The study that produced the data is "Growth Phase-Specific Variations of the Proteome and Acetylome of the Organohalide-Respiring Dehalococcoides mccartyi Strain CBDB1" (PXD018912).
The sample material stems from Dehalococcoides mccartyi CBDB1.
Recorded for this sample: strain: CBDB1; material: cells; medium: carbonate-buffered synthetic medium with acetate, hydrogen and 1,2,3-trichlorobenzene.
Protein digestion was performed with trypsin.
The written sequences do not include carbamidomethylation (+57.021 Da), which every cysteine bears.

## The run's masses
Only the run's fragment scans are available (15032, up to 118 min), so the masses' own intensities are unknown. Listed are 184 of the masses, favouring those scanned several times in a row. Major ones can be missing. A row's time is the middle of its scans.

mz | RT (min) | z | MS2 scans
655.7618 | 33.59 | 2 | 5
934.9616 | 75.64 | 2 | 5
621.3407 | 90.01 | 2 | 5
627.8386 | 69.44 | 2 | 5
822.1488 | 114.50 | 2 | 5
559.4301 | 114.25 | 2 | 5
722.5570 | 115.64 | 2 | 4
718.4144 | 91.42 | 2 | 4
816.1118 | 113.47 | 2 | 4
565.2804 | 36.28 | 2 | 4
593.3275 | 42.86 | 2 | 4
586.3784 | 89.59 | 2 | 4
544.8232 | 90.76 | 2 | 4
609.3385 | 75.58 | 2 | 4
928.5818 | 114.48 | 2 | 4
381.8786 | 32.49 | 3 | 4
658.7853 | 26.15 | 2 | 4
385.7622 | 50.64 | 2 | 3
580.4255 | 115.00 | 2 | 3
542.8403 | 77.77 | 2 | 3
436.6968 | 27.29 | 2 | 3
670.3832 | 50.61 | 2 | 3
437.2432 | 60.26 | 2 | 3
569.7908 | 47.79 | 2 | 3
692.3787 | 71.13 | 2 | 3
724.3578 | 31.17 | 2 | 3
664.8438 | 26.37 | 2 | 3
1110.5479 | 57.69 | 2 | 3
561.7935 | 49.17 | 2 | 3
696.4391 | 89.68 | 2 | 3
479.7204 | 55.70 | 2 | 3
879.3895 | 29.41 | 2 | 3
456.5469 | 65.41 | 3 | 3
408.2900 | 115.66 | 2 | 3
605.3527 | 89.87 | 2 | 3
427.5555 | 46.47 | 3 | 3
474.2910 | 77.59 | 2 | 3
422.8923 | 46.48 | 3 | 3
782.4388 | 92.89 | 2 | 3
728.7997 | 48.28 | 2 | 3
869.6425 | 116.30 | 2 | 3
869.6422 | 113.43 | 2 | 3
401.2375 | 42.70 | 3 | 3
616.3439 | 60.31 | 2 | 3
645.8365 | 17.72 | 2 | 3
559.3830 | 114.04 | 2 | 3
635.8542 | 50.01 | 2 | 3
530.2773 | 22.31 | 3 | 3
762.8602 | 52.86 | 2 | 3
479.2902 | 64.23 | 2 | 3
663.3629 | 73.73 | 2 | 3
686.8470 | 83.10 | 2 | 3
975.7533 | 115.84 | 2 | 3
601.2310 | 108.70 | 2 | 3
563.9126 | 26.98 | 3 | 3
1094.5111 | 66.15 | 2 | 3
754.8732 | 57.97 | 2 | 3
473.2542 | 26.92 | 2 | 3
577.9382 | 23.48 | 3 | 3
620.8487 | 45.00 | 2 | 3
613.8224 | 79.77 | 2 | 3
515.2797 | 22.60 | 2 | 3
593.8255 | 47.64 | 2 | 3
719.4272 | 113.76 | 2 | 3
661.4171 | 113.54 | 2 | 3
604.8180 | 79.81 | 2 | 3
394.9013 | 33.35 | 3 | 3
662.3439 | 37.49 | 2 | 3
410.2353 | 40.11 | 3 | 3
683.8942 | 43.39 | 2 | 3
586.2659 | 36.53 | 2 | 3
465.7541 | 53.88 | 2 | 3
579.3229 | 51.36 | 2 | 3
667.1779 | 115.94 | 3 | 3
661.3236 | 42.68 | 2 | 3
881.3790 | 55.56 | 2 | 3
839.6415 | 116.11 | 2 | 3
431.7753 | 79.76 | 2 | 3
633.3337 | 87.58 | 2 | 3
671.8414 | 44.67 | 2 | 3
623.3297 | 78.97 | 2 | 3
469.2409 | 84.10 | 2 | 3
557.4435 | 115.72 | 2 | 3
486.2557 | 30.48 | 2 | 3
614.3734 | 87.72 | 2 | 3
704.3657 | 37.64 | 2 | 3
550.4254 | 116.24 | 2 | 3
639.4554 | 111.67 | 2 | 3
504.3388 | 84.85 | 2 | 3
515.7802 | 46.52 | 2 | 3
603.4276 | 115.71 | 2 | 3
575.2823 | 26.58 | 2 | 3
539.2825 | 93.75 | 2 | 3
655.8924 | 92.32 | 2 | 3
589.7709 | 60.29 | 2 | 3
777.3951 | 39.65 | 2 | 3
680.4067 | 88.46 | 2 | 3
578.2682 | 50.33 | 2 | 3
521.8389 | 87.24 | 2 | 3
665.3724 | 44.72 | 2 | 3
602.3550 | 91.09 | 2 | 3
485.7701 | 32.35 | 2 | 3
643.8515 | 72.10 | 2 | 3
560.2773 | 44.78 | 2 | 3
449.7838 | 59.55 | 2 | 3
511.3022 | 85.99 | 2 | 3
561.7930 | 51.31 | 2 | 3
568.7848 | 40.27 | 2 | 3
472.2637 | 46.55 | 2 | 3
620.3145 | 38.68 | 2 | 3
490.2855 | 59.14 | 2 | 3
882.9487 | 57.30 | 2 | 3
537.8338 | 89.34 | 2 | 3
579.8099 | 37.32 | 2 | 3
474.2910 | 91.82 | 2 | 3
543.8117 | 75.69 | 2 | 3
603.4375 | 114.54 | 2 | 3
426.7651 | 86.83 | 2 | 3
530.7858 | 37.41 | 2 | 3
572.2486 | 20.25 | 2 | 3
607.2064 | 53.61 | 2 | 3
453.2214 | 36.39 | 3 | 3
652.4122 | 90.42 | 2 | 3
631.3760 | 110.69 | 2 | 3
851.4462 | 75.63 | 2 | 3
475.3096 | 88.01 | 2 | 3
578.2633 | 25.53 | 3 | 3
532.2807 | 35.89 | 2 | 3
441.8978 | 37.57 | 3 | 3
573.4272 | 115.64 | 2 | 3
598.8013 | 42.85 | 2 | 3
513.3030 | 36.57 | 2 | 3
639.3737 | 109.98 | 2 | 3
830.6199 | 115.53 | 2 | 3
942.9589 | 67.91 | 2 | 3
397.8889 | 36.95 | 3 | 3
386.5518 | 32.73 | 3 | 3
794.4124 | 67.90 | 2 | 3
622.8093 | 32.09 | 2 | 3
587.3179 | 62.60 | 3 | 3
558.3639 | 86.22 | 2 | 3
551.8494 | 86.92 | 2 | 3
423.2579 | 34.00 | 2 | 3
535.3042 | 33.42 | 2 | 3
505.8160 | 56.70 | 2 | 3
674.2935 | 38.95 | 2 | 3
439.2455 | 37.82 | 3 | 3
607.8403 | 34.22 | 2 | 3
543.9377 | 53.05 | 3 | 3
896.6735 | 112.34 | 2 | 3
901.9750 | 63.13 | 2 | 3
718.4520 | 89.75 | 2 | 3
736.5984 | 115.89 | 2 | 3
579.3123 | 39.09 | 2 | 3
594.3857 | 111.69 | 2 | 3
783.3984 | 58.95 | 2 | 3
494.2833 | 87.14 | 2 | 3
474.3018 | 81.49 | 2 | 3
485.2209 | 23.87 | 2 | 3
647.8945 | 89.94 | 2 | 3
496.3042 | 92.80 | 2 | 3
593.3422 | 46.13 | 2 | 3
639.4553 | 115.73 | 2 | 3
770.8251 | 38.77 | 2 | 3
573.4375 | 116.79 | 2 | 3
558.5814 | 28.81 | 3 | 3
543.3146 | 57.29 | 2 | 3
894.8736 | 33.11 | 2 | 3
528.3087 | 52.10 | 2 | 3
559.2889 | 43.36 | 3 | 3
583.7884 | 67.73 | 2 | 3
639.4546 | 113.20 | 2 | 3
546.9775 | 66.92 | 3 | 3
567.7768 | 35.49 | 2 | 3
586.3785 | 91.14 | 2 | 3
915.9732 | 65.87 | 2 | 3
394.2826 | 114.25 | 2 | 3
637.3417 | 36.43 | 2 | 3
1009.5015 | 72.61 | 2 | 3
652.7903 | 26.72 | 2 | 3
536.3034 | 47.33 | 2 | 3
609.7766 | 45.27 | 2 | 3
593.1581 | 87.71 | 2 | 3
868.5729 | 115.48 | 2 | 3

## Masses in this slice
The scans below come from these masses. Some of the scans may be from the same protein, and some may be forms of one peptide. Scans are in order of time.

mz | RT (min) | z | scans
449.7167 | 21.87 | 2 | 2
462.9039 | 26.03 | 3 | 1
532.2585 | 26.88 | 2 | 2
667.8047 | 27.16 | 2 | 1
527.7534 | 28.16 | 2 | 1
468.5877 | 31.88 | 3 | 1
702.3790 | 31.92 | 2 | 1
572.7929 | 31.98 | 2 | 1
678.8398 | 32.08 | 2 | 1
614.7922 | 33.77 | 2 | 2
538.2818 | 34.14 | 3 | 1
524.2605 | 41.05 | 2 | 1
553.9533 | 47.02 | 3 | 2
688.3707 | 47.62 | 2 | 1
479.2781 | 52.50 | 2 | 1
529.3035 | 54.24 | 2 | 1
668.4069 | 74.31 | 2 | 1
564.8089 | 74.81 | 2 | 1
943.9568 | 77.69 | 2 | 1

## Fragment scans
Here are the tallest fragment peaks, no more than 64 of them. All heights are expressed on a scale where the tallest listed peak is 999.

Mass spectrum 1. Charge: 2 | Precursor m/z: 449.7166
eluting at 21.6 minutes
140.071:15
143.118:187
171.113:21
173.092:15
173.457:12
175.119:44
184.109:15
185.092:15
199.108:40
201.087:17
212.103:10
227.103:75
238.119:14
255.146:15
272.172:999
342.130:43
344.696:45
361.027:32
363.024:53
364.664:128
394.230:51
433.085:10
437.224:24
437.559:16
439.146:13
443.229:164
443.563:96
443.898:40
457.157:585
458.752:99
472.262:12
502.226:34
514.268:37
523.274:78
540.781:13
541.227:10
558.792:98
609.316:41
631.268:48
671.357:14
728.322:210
Peak annotations: 143.118: a(2), 171.113: b(2), 175.119: y(1), 199.108: int. PE-CO, 227.103: int. PE, 255.146: y(2)-NH3, 272.172: y(2), 342.130: int. PED, 364.664: y(6)^2+, 457.157: int. PEDD, 502.226: y(4), 631.268: y(5), 728.322: y(6)
Top hit: GIPEDDPR (confident)

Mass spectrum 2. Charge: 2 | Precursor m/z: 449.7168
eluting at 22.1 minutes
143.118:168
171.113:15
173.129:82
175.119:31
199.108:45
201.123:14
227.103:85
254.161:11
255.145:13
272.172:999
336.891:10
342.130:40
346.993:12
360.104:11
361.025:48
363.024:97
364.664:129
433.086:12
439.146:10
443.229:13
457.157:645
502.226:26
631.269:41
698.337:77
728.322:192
The same precursor as scan 1. The peaks in common include that scan's b(2), y(1), y(2), y(4), y(5), y(6) and y(6)^2+.
Peak annotations: 143.118: a(2), 171.113: b(2), 175.119: y(1), 199.108: int. PE-CO, 227.103: int. PE, 254.161: y(2)-H2O, 255.145: y(2)-NH3, 272.172: y(2), 342.130: int. PED, 360.104: int. EDD, 364.664: y(6)^2+, 457.157: int. PEDD, 502.226: y(4), 631.269: y(5), 728.322: y(6)
Top hit: GIPEDDPR (confident)

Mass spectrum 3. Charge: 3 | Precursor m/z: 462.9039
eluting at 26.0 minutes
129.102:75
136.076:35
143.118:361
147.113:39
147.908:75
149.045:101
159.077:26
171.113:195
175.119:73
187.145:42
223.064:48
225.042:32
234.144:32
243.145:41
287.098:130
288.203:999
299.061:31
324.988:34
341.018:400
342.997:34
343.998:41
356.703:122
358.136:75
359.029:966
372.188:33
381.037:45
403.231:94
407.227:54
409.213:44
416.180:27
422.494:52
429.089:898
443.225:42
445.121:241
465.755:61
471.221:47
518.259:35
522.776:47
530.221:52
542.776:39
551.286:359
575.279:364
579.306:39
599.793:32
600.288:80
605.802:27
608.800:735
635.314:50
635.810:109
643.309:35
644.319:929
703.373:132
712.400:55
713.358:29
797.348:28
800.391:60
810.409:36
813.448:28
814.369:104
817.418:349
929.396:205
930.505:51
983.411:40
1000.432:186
Peak annotations: 143.118: a(2), 171.113: b(2), 175.119: y(1), 243.145: int. NK, 287.098: int. DGN, 288.203: y(2), 358.136: int. ADGN, 403.231: y(3), 409.213: y(7)^2+, 416.180: int. KGDD, 465.755: y(8)^2+, 518.259: y(4), 522.776: y(9)^2+, 542.776: y(10)-NH3^2+, 551.286: y(10)^2+, 575.279: y(5), 599.793: y(11)-H2O^2+, 600.288: y(11)-NH3^2+, 608.800: y(11)^2+, 635.314: y(12)-H2O^2+, 635.810: y(12)-NH3^2+, 644.319: y(12)^2+, 703.373: y(6), 800.391: y(7)-NH3, 817.418: y(7), 930.505: y(8)
Top hit: VADGNINKGDDLR (confident)

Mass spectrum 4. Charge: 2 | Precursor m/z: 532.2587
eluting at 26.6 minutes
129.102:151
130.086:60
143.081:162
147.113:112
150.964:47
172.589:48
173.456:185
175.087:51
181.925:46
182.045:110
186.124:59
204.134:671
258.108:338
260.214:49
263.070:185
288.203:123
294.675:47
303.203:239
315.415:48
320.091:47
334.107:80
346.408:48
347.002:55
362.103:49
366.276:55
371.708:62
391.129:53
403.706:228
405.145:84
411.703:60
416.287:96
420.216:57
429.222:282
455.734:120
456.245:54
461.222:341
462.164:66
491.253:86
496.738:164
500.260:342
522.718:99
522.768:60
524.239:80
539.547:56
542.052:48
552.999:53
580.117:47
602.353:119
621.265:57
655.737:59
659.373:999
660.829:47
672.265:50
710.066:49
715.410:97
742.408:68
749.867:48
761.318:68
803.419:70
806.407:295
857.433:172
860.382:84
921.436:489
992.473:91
Peak annotations: 129.102: y(1)-H2O, 130.086: y(1)-NH3, 143.081: b(2), 147.113: y(1), 186.124: y(2)-H2O, 204.134: y(2), 258.108: b(3), 263.070: int. DM[Oxidation], 303.203: y(3), 320.091: int. DM[Oxidation]G, 334.107: int. ADM[Oxidation], 371.708: y(8)-CH4SO^2+, 391.129: int. ADM[Oxidation]G, 403.706: y(8)^2+, 405.145: b(4), 416.287: y(4), 429.222: y(9)-CH4SO^2+, 461.222: y(9)^2+, 462.164: b(5), 496.738: y(10)^2+, 500.260: parent-CH4SO^2+, 602.353: y(6), 659.373: y(7), 742.408: y(8)-CH4SO, 761.318: b(8), 806.407: y(8), 857.433: y(9)-CH4SO, 860.382: b(9), 921.436: y(9), 992.473: y(10)
Top hit: AADM[Oxidation]GADLVGK (confident)

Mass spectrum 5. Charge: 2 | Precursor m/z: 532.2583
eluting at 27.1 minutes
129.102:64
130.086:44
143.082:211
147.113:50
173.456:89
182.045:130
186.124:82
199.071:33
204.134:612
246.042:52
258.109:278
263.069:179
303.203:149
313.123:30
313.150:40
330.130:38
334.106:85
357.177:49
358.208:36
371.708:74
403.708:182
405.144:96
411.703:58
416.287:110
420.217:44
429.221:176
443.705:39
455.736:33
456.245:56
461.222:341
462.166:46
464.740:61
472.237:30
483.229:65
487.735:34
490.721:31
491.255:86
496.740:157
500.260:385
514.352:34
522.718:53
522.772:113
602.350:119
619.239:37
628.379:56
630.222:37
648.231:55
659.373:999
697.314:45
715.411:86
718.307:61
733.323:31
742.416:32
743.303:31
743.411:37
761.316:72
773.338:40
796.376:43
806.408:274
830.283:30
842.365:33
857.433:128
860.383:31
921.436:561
The same precursor as scan 4. Shared peaks include that scan's y(4), y(6), y(7), y(8), y(8)^2+, y(9), y(9)^2+ and y(10)^2+.
Peak annotations: 129.102: y(1)-H2O, 130.086: y(1)-NH3, 143.082: b(2), 147.113: y(1), 186.124: y(2)-H2O, 204.134: y(2), 258.109: b(3), 263.069: int. DM[Oxidation], 303.203: y(3), 334.106: int. ADM[Oxidation], 357.177: int. GADL, 371.708: y(8)-CH4SO^2+, 403.708: y(8)^2+, 405.144: b(4), 416.287: y(4), 429.221: y(9)-CH4SO^2+, 461.222: y(9)^2+, 462.166: b(5), 464.740: y(10)-CH4SO^2+, 487.735: y(10)-H2O^2+, 496.740: y(10)^2+, 500.260: parent-CH4SO^2+, 602.350: y(6), 630.222: b(7)-H2O, 648.231: b(7), 659.373: y(7), 697.314: b(8)-CH4SO, 733.323: a(8), 743.303: b(8)-H2O, 761.316: b(8), 806.408: y(8), 842.365: b(9)-H2O, 857.433: y(9)-CH4SO, 860.383: b(9), 921.436: y(9)
Top hit: AADM[Oxidation]GADLVGK (confident)

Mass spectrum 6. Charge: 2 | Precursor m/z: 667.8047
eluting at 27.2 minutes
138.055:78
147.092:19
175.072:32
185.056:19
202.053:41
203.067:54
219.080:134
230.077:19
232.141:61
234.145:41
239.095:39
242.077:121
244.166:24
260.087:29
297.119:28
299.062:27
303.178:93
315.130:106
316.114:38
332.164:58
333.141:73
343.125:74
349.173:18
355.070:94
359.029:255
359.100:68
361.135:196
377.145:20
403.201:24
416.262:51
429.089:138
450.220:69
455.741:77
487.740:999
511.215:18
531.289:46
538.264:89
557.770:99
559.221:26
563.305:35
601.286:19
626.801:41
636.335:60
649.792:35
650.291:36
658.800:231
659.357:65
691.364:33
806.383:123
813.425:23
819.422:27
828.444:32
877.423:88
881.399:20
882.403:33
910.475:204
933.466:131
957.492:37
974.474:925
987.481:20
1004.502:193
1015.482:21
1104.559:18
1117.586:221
Peak annotations: 175.072: a(2), 185.056: b(2)-H2O, 203.067: b(2), 232.141: y(2), 242.077: b(3)-H2O, 260.087: b(3), 303.178: y(3), 333.141: a(4), 343.125: b(4)-H2O, 361.135: b(4), 416.262: y(4), 455.741: y(9)-CH4SO^2+, 487.740: y(9)^2+, 511.215: b(6)-H2O, 531.289: y(5), 538.264: y(10)^2+, 557.770: y(11)-H2O^2+, 559.221: int. PAM[Oxidation]QD, 601.286: y(12)-H2O^2+, 658.800: parent-H2O^2+, 806.383: y(7), 813.425: y(8)-CH4SO, 877.423: y(8), 910.475: y(9)-CH4SO, 974.474: y(9)
Top hit: DSGTPAM[Oxidation]QDIAGR (confident)
Probable co-eluting peptide: AM[Oxidation]IANQQITDSK (2+), giving 219.080: b(2), 234.145: y(2), 332.164: b(3), 349.173: y(3), 403.201: b(4), 450.220: y(4), 563.305: y(5), 691.364: y(6), 819.422: y(7), 933.466: y(8), 1004.502: y(9), 1117.586: y(10)

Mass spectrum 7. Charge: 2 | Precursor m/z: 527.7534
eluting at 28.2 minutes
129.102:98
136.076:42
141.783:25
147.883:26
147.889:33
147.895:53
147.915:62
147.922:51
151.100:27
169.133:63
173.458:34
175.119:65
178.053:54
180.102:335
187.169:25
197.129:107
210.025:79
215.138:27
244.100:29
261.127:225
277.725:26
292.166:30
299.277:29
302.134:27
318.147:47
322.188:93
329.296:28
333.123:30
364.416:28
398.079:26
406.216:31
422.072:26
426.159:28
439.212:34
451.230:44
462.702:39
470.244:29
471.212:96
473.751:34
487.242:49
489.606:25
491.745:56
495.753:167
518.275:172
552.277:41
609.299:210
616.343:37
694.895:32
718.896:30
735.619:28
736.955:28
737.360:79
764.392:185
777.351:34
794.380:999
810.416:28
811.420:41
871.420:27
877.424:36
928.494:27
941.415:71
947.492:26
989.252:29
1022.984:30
Peak annotations: 175.119: y(1), 197.129: b(2)-CH4SO, 261.127: b(2), 318.147: b(3), 322.188: y(2), 333.123: int. M[Oxidation]GQ, 439.212: y(8)-CH4SO^2+, 451.230: y(3), 462.702: y(8)-NH3^2+, 471.212: y(8)^2+, 495.753: parent-CH4SO^2+, 552.277: y(4), 609.299: y(5), 737.360: y(6), 777.351: y(7)-NH3, 794.380: y(7), 941.415: y(8)
Top hit: LM[Oxidation]GQGTEFR (confident)

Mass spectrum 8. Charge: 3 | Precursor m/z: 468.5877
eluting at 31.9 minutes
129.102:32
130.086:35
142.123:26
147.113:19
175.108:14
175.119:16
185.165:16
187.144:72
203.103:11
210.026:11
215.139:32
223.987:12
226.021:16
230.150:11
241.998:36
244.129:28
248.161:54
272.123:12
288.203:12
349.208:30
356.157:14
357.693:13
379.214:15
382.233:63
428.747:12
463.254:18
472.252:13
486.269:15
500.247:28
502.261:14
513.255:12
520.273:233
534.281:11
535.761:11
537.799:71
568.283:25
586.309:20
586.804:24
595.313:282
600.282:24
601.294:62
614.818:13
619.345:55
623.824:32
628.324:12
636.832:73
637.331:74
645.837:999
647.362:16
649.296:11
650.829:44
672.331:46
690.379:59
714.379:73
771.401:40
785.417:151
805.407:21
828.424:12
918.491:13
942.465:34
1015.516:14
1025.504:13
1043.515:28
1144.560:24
Peak annotations: 129.102: y(1)-H2O, 130.086: y(1)-NH3, 147.113: y(1), 175.108: y(3)^2+, 187.144: a(2), 203.103: int. TT, 215.139: b(2), 230.150: y(2)-H2O, 248.161: y(2), 349.208: y(3), 357.693: b(6)^2+, 463.254: y(4), 486.269: b(4), 500.247: int. DRLD, 502.261: y(5)-H2O, 520.273: y(5), 537.799: y(10)^2+, 586.309: y(11)-H2O^2+, 586.804: y(11)-NH3^2+, 595.313: y(11)^2+, 619.345: y(6), 636.832: y(12)-H2O^2+, 637.331: y(12)-H2O^2+ M+1, 645.837: y(12)^2+, 690.379: y(7), 714.379: b(6), 785.417: b(7), 805.407: y(8), 918.491: y(9)
Top hit: ITDRLDAVGNTTK (confident)

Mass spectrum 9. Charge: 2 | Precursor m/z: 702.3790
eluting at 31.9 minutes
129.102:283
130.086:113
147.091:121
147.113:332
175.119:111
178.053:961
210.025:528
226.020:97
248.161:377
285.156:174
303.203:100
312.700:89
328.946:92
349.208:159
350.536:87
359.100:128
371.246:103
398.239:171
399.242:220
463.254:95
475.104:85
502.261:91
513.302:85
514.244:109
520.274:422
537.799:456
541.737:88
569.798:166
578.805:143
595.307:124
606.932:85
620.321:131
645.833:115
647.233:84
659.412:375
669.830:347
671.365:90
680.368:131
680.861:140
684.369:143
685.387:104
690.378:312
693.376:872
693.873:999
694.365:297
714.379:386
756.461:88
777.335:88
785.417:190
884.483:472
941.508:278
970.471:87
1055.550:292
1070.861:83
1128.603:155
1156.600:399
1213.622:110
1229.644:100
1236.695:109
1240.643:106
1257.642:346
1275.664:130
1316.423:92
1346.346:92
Same neutral mass as scan 8, at another charge and at about the same time. Shared peaks include that scan's y(2), y(3), y(4), y(5), y(7), y(10)^2+, y(11)^2+ and y(12)^2+.
Peak annotations: 129.102: y(1)-H2O, 130.086: y(1)-NH3, 147.113: y(1), 248.161: y(2), 349.208: y(3), 463.254: y(4), 502.261: y(5)-H2O, 520.274: y(5), 537.799: y(10)^2+, 569.798: b(11)-H2O^2+, 578.805: b(11)^2+, 595.307: y(11)^2+, 620.321: b(12)-H2O^2+, 645.833: y(12)^2+, 690.378: y(7), 693.376: parent-H2O^2+, 693.873: parent-NH3^2+, 714.379: b(6), 785.417: b(7), 884.483: b(8), 941.508: b(9), 1055.550: b(10), 1128.603: a(11), 1156.600: b(11), 1229.644: a(12), 1257.642: b(12)
Top hit: ITDRLDAVGNTTK (confident)

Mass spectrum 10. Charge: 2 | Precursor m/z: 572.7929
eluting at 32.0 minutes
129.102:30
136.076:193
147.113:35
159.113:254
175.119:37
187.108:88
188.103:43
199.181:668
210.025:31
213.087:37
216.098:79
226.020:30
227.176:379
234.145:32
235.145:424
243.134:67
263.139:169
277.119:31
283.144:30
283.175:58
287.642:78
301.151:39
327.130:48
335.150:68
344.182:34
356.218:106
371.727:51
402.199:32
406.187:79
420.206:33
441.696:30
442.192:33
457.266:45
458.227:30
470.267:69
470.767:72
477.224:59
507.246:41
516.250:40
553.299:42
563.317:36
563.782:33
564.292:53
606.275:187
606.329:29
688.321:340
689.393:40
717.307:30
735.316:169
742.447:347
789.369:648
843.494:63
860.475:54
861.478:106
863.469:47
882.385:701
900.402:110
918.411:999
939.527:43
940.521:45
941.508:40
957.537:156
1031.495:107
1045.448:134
Peak annotations: 175.119: y(1), 188.103: int. TN-CO, 199.181: a(2), 216.098: int. TN, 227.176: b(2), 243.134: int. LE, 287.642: y(5)^2+, 335.150: y(2), 344.182: int. LET, 356.218: b(3), 406.187: y(3), 442.192: int. ETNP, 457.266: b(4), 458.227: int. LETN, 477.224: y(4), 507.246: y(9)-H2O^2+, 516.250: y(9)^2+, 553.299: b(5)-H2O, 688.321: y(6), 789.369: y(7), 900.402: y(8)-H2O, 918.411: y(8), 1031.495: y(9)
Top hit: LLETNPAACR (confident)
Probable co-eluting peptide: SVNTPVQTGIK (2+), giving 147.113: y(1), 187.108: b(2), 301.151: b(3), 402.199: b(4), 742.447: y(7), 843.494: y(8), 957.537: y(9)

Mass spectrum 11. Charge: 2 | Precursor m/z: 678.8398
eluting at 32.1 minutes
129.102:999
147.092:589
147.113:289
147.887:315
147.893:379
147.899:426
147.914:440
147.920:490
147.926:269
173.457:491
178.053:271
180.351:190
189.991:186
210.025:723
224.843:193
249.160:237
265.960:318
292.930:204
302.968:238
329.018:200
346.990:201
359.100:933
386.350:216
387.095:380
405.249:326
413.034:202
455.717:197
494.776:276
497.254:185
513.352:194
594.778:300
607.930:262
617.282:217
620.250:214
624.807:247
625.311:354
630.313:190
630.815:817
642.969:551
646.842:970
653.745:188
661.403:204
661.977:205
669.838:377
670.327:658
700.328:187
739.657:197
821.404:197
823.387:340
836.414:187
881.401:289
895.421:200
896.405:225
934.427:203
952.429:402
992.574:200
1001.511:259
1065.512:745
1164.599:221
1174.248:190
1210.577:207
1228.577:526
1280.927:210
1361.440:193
Peak annotations: 129.102: y(1)-H2O, 147.113: y(1), 405.249: b(3), 646.842: parent-CH4SO^2+, 669.838: parent-H2O^2+, 670.327: parent-NH3^2+, 821.404: b(7), 823.387: y(7), 934.427: y(8)-H2O, 952.429: y(8), 1001.511: y(9)-CH4SO, 1065.512: y(9), 1210.577: b(10), 1228.577: y(10)
Top hit: KYIETGEM[Oxidation]LEK (confident)

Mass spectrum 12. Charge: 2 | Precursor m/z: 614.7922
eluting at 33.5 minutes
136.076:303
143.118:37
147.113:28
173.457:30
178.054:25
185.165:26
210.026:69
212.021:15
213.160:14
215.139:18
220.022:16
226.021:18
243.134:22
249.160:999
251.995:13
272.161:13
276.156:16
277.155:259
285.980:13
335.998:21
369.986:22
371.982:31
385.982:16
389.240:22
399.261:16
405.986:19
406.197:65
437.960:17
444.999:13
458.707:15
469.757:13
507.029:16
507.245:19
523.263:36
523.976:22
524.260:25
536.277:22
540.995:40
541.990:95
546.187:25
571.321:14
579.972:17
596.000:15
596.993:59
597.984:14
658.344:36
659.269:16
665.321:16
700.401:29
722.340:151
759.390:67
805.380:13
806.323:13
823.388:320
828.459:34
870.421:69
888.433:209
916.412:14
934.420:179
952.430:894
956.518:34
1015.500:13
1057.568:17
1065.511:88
Relative to scan 11, the neutral mass is about 128.10 Da lighter. The peaks in common include that scan's y(1), y(7), y(8) and y(9). Shifted by that mass: that scan's b(3) to 277.155 (b(2) here).
Peak annotations: 136.076: imm Y, 147.113: y(1), 215.139: int. IE-CO, 243.134: int. IE, 249.160: a(2), 276.156: y(2), 277.155: b(2), 389.240: y(3), 406.197: b(3), 507.245: b(4), 524.260: y(9)-H2O^2+, 536.277: y(4), 658.344: y(6)-CH4SO, 665.321: y(5), 722.340: y(6), 759.390: y(7)-CH4SO, 805.380: y(7)-H2O, 823.388: y(7), 888.433: y(8)-CH4SO, 934.420: y(8)-H2O, 952.430: y(8), 1065.511: y(9)
Top hit: YIETGEM[Oxidation]LEK (confident)

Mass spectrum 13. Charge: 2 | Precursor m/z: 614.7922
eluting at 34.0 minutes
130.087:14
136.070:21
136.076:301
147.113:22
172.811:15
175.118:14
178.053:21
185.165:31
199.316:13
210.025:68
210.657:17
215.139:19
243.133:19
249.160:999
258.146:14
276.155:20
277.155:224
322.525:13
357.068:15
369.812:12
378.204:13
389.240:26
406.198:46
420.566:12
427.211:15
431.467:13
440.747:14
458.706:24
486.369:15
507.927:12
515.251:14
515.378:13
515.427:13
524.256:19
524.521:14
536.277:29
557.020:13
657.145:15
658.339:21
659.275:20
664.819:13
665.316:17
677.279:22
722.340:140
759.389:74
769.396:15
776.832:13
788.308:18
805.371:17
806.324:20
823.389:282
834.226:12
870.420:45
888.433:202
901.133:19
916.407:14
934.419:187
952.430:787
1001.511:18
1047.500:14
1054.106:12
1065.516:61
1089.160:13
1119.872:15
The same precursor as scan 12. The peaks in common include scan 12's y(2), y(3), y(4), y(5), y(6), y(7), y(8) and y(9).
Peak annotations: 130.087: y(1)-NH3, 136.076: imm Y, 147.113: y(1), 215.139: int. IE-CO, 243.133: int. IE, 249.160: a(2), 258.146: y(2)-H2O, 276.155: y(2), 277.155: b(2), 378.204: a(3), 389.240: y(3), 406.198: b(3), 524.256: y(9)-H2O^2+, 536.277: y(4), 658.339: y(6)-CH4SO, 665.316: y(5), 722.340: y(6), 759.389: y(7)-CH4SO, 805.371: y(7)-H2O, 823.389: y(7), 888.433: y(8)-CH4SO, 934.419: y(8)-H2O, 952.430: y(8), 1001.511: y(9)-CH4SO, 1047.500: y(9)-H2O, 1065.516: y(9)
Top hit: YIETGEM[Oxidation]LEK (confident)

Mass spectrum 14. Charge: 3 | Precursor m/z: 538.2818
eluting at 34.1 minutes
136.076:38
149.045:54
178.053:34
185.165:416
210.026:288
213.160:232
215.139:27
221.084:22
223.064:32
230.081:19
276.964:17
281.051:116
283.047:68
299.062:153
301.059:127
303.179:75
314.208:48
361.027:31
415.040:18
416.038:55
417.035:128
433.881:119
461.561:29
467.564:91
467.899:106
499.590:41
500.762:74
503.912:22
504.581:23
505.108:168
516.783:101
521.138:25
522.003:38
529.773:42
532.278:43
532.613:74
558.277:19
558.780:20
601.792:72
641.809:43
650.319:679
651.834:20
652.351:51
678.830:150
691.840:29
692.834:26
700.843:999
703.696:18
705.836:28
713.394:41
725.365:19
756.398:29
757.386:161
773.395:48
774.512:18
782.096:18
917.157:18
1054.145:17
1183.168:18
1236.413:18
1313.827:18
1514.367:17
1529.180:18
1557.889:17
Peak annotations: 185.165: a(2), 213.160: b(2), 215.139: int. IT, 314.208: b(3), 433.881: y(11)^3+, 467.564: y(12)^3+, 467.899: y(12)^3+ M+1, 500.762: y(8)^2+, 532.278: parent-H2O^3+, 532.613: parent-H2O^3+ M+1, 558.277: y(9)^2+, 558.780: y(9)^2+ M+1, 601.792: y(10)^2+, 641.809: y(11)-NH3^2+, 650.319: y(11)^2+, 691.840: y(12)-H2O^2+, 700.843: y(12)^2+, 757.386: y(13)^2+
Top hit: VITPSDEEISRNPR (probable)

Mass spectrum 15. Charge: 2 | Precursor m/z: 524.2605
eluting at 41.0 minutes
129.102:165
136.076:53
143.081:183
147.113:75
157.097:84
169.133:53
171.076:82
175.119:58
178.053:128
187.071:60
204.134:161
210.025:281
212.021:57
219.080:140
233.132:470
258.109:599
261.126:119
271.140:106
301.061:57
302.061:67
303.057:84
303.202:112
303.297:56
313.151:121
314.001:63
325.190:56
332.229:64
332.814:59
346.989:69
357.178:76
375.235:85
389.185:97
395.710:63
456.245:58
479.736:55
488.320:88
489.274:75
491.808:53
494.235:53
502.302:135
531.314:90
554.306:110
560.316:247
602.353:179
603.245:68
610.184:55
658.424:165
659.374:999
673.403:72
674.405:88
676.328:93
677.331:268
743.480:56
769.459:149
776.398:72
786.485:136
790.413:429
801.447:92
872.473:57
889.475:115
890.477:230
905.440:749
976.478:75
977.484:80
Against scan 5, the neutral mass is about 16.00 Da lighter. Recurring here: that scan's b(2), b(3), y(1), y(2), y(3), y(6) and y(7). Moved by the same mass, divided by the ion's charge: scan 5's y(8) to 790.413, y(8)^2+ to 395.710, y(9) to 905.440.
Peak annotations: 129.102: y(1)-H2O, 143.081: b(2), 147.113: y(1), 187.071: int. AD, 204.134: y(2), 258.109: b(3), 303.202: y(3), 357.178: int. GADL, 395.710: y(8)^2+, 479.736: y(10)-H2O^2+, 531.314: y(5), 602.353: y(6), 659.374: y(7), 790.413: y(8), 905.440: y(9), 976.478: y(10), 977.484: y(10) M+1
Top hit: AADMGADLVGK (confident)
Probable co-eluting peptide: GVDTLANTVR (2+), giving 157.097: b(2), 175.119: y(1), 375.235: y(3), 489.274: y(4), 560.316: y(5), 673.403: y(6), 889.475: y(8)

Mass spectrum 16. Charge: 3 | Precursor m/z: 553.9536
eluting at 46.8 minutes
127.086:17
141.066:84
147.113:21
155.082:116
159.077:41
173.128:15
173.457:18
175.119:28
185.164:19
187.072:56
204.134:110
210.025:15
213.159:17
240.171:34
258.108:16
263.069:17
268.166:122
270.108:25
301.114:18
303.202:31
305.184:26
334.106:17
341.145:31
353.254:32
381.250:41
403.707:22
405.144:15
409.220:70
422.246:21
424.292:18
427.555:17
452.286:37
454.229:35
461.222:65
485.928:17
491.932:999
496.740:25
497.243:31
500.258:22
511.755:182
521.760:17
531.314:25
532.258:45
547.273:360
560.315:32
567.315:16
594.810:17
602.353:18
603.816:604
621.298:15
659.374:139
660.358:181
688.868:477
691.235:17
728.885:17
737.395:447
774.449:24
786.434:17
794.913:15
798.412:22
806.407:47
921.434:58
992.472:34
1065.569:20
Peak annotations: 127.086: int. PG-CO, 155.082: int. PG, 159.077: a(2), 175.119: y(1), 187.072: b(2), 268.166: int. PGI, 270.108: int. DPG, 341.145: b(4), 381.250: int. PGIL, 409.220: y(3), 452.286: int. PGILA, 454.229: b(5), 491.932: y(14)^3+, 511.755: y(9)^2+, 547.273: y(10)^2+, 567.315: b(6), 594.810: y(11)-H2O^2+, 603.816: y(11)^2+, 621.298: y(5), 660.358: y(12)^2+, 688.868: y(13)^2+, 728.885: y(14)-NH3^2+, 737.395: y(14)^2+, 794.913: y(15)^2+
Top hit: ADPGILAGTSRPDYAR (confident)

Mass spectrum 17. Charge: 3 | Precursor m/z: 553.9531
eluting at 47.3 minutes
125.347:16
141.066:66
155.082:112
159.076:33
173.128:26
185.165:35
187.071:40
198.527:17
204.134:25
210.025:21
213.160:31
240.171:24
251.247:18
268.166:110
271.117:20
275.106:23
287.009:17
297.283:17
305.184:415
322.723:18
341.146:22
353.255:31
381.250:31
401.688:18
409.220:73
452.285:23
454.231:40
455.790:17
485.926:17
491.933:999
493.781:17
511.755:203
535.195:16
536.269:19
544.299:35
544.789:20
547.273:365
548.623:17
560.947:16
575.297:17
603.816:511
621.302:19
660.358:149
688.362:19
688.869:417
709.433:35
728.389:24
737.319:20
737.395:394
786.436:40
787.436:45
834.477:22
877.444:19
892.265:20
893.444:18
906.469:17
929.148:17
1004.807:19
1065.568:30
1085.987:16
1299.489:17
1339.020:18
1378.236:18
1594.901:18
Same precursor as scan 16. Recurring here: scan 16's y(5), y(9)^2+, y(10)^2+, y(11)^2+, y(12)^2+, y(13)^2+, y(14)^2+ and y(14)^3+.
Peak annotations: 155.082: int. PG, 159.076: a(2), 187.071: b(2), 268.166: int. PGI, 341.146: b(4), 381.250: int. PGIL, 409.220: y(3), 452.285: int. PGILA, 454.231: b(5), 491.933: y(14)^3+, 511.755: y(9)^2+, 547.273: y(10)^2+, 603.816: y(11)^2+, 621.302: y(5), 660.358: y(12)^2+, 688.869: y(13)^2+, 728.389: y(14)-H2O^2+, 737.395: y(14)^2+
Top hit: ADPGILAGTSRPDYAR (confident)

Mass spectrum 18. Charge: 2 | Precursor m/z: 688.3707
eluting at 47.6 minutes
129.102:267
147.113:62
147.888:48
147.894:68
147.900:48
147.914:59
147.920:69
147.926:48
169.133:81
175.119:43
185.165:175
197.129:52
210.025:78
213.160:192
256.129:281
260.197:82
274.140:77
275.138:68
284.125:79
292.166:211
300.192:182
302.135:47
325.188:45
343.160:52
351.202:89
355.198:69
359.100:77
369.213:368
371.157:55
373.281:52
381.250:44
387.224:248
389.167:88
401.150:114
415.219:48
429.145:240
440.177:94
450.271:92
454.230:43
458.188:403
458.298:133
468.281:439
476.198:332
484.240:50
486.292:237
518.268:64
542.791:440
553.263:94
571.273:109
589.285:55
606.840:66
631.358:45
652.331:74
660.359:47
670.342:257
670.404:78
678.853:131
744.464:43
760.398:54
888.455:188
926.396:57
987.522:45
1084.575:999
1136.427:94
Peak annotations: 175.119: y(1), 275.138: b(2)-NH3, 292.166: b(2), 325.188: int. PVQ, 454.230: int. PVQE, 518.268: y(5), 542.791: y(10)^2+, 606.840: y(11)^2+, 631.358: y(6), 760.398: y(7), 888.455: y(8), 987.522: y(9), 1084.575: y(10)
Top hit: YKPVQEIANASR (confident)

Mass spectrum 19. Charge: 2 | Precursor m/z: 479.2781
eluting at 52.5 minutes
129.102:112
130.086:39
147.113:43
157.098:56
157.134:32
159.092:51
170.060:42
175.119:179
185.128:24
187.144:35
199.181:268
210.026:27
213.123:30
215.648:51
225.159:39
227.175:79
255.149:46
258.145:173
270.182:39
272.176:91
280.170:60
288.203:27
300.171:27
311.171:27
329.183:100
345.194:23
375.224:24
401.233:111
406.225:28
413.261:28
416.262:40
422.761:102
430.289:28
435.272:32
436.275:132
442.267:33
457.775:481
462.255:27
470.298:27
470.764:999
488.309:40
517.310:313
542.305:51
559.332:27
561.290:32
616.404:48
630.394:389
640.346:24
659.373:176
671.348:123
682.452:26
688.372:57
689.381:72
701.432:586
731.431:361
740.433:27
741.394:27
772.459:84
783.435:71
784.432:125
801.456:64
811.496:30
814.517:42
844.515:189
Peak annotations: 129.102: a(1), 157.098: b(1), 175.119: y(1), 270.182: b(2), 280.170: y(4)^2+, 401.233: y(6)^2+, 413.261: y(3)-NH3, 430.289: y(3), 470.764: parent-NH3^2+, 542.305: y(4)-NH3, 559.332: y(4), 671.348: y(5)-NH3, 688.372: y(5), 783.435: b(6), 784.432: y(6)-NH3, 801.456: y(6)
Top hit: [Carbamyl]-IIEEVRR (probable)

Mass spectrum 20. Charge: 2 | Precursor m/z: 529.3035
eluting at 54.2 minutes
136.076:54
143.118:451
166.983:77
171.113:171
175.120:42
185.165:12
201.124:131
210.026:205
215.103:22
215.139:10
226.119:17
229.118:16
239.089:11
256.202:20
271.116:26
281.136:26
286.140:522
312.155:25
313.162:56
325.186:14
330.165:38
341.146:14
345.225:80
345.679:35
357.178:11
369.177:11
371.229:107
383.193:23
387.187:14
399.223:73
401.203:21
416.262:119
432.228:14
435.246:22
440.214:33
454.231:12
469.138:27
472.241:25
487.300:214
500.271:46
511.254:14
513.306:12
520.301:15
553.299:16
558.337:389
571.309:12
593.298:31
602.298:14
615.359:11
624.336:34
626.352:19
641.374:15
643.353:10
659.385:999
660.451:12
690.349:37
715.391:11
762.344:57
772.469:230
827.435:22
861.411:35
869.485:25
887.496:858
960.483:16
Peak annotations: 143.118: a(2), 171.113: b(2), 175.120: y(1), 201.124: int. DI-CO, 215.103: int. VD, 215.139: int. IT, 229.118: int. DI, 286.140: b(3), 312.155: int. DIT-H2O, 330.165: int. DIT, 345.225: y(3), 371.229: a(4), 399.223: b(4), 401.203: int. DITA, 416.262: y(4), 435.246: y(9)-H2O^2+, 487.300: y(5), 500.271: b(5), 520.301: parent-H2O^2+, 553.299: b(6)-H2O, 558.337: y(6), 571.309: b(6), 624.336: b(7)-H2O, 641.374: y(7)-H2O, 659.385: y(7), 772.469: y(8), 869.485: y(9)-H2O, 887.496: y(9)
Top hit: AVDITAAAGLR (confident)

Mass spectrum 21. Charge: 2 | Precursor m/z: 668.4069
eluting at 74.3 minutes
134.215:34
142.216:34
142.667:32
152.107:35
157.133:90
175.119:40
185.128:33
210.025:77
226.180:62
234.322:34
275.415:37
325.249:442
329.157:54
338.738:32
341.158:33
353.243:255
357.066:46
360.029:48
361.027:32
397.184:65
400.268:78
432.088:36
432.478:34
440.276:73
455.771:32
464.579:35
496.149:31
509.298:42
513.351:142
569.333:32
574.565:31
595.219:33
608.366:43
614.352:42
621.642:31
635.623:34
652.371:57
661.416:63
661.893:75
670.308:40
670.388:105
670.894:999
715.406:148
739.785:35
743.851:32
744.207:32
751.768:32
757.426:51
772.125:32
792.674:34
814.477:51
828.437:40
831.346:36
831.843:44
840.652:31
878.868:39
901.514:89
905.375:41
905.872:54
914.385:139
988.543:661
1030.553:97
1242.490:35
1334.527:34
Peak annotations: none made
Top hit: no peptide assigned

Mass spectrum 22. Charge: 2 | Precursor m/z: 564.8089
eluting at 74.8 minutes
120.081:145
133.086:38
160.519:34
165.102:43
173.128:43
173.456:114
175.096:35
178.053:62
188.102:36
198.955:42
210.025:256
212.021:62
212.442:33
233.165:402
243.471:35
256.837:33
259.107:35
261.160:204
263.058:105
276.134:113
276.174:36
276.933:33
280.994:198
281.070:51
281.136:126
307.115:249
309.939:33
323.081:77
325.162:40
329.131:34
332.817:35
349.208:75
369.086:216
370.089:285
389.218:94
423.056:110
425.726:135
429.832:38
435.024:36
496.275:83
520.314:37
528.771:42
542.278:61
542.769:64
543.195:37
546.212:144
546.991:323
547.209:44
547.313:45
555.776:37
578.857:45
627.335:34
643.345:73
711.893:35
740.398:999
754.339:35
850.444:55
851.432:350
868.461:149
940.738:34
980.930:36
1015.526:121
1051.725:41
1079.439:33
Peak annotations: 120.081: imm F, 233.165: a(2), 261.160: b(2), 276.134: int. FQ, 349.208: y(3), 389.218: b(3), 425.726: y(7)-H2O^2+, 496.275: y(4), 643.345: y(5), 740.398: y(6), 850.444: y(7)-H2O, 851.432: y(7)-NH3, 868.461: y(7), 1015.526: y(8)
Top hit: IFQPFFTTK (likely); LFQPFFTTK (unlikely)
The sequence fits with Ile and with Leu.

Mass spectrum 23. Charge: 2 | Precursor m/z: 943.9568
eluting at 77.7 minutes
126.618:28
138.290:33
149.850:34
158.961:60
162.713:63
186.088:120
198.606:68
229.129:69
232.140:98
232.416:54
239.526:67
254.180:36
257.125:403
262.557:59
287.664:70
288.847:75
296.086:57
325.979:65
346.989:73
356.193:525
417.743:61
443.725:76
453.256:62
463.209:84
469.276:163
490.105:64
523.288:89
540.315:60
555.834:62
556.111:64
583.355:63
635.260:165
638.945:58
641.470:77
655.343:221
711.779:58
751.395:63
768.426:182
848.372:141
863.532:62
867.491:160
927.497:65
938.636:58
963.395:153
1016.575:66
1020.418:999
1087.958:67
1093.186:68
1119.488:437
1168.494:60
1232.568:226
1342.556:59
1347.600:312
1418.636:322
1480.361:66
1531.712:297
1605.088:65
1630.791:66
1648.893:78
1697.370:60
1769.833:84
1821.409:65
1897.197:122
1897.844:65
Peak annotations: 186.088: b(2), 229.129: a(3), 232.140: y(2), 257.125: b(3), 356.193: b(4), 463.209: y(4), 469.276: b(5), 523.288: b(6)-NH3, 540.315: b(6), 635.260: y(6), 655.343: b(7), 751.395: b(8)-NH3, 768.426: b(8), 848.372: y(8), 867.491: b(9), 963.395: y(9), 1020.418: y(10), 1119.488: y(11), 1232.568: y(12), 1347.600: y(13), 1418.636: y(14), 1531.712: y(15), 1630.791: y(16)
Top hit: NAAVIADLVGDNVGDCAGR (confident)

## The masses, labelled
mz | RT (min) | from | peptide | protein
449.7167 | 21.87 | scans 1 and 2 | GIPEDDPR | hppA
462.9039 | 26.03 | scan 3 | VADGNINKGDDLR | lepA
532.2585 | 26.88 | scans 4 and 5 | AADM[Oxidation]GADLVGK | hppA
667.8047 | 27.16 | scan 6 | DSGTPAM[Oxidation]QDIAGR | hppA
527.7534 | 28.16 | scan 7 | LM[Oxidation]GQGTEFR | lepA
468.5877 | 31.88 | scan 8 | ITDRLDAVGNTTK | hppA
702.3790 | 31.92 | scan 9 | ITDRLDAVGNTTK | hppA
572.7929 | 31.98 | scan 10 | LLETNPAACR | histidine kinase (A0A916KNL6)
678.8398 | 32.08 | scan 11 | KYIETGEM[Oxidation]LEK | hppA
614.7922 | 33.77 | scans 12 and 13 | YIETGEM[Oxidation]LEK | hppA
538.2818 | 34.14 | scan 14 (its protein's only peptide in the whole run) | VITPSDEEISRNPR | rsmH (rests on one peptide)
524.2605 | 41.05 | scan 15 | AADMGADLVGK | hppA
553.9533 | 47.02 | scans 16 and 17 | ADPGILAGTSRPDYAR | hppA
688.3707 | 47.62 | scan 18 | YKPVQEIANASR | hppA
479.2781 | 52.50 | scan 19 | [Carbamyl]-IIEEVRR | hppA
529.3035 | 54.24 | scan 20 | AVDITAAAGLR | hppA
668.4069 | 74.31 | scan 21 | unknown | -
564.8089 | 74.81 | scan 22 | IFQPFFTTK (I or L uncertain) | histidine kinase (A0A916KNL6)
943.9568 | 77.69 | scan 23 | NAAVIADLVGDNVGDCAGR | hppA

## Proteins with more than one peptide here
- Scans 1, 2, 4, 5, 6, 8, 9, 11, 12, 13, 15, 16, 17, 18, 19, 20 and 23: 11 peptides of K(+)-insensitive pyrophosphate-energized proton pump (hppA, A0A916KMB5). These scans cover residues 29-41, 201-211, 215-241, 360-371, 463-475, 549-555, 559-585 and 646-656 of its 708 residues.
- Scans 3 and 7: 2 peptides of Elongation factor 4 (lepA, Q3ZXK4). These scans cover residues 214-235 of its 605 residues.
- Scans 10 and 22: 2 peptides of histidine kinase (cbdbA1608, A0A916KNL6). These scans cover residues 259-268 and 655-663 of its 852 residues.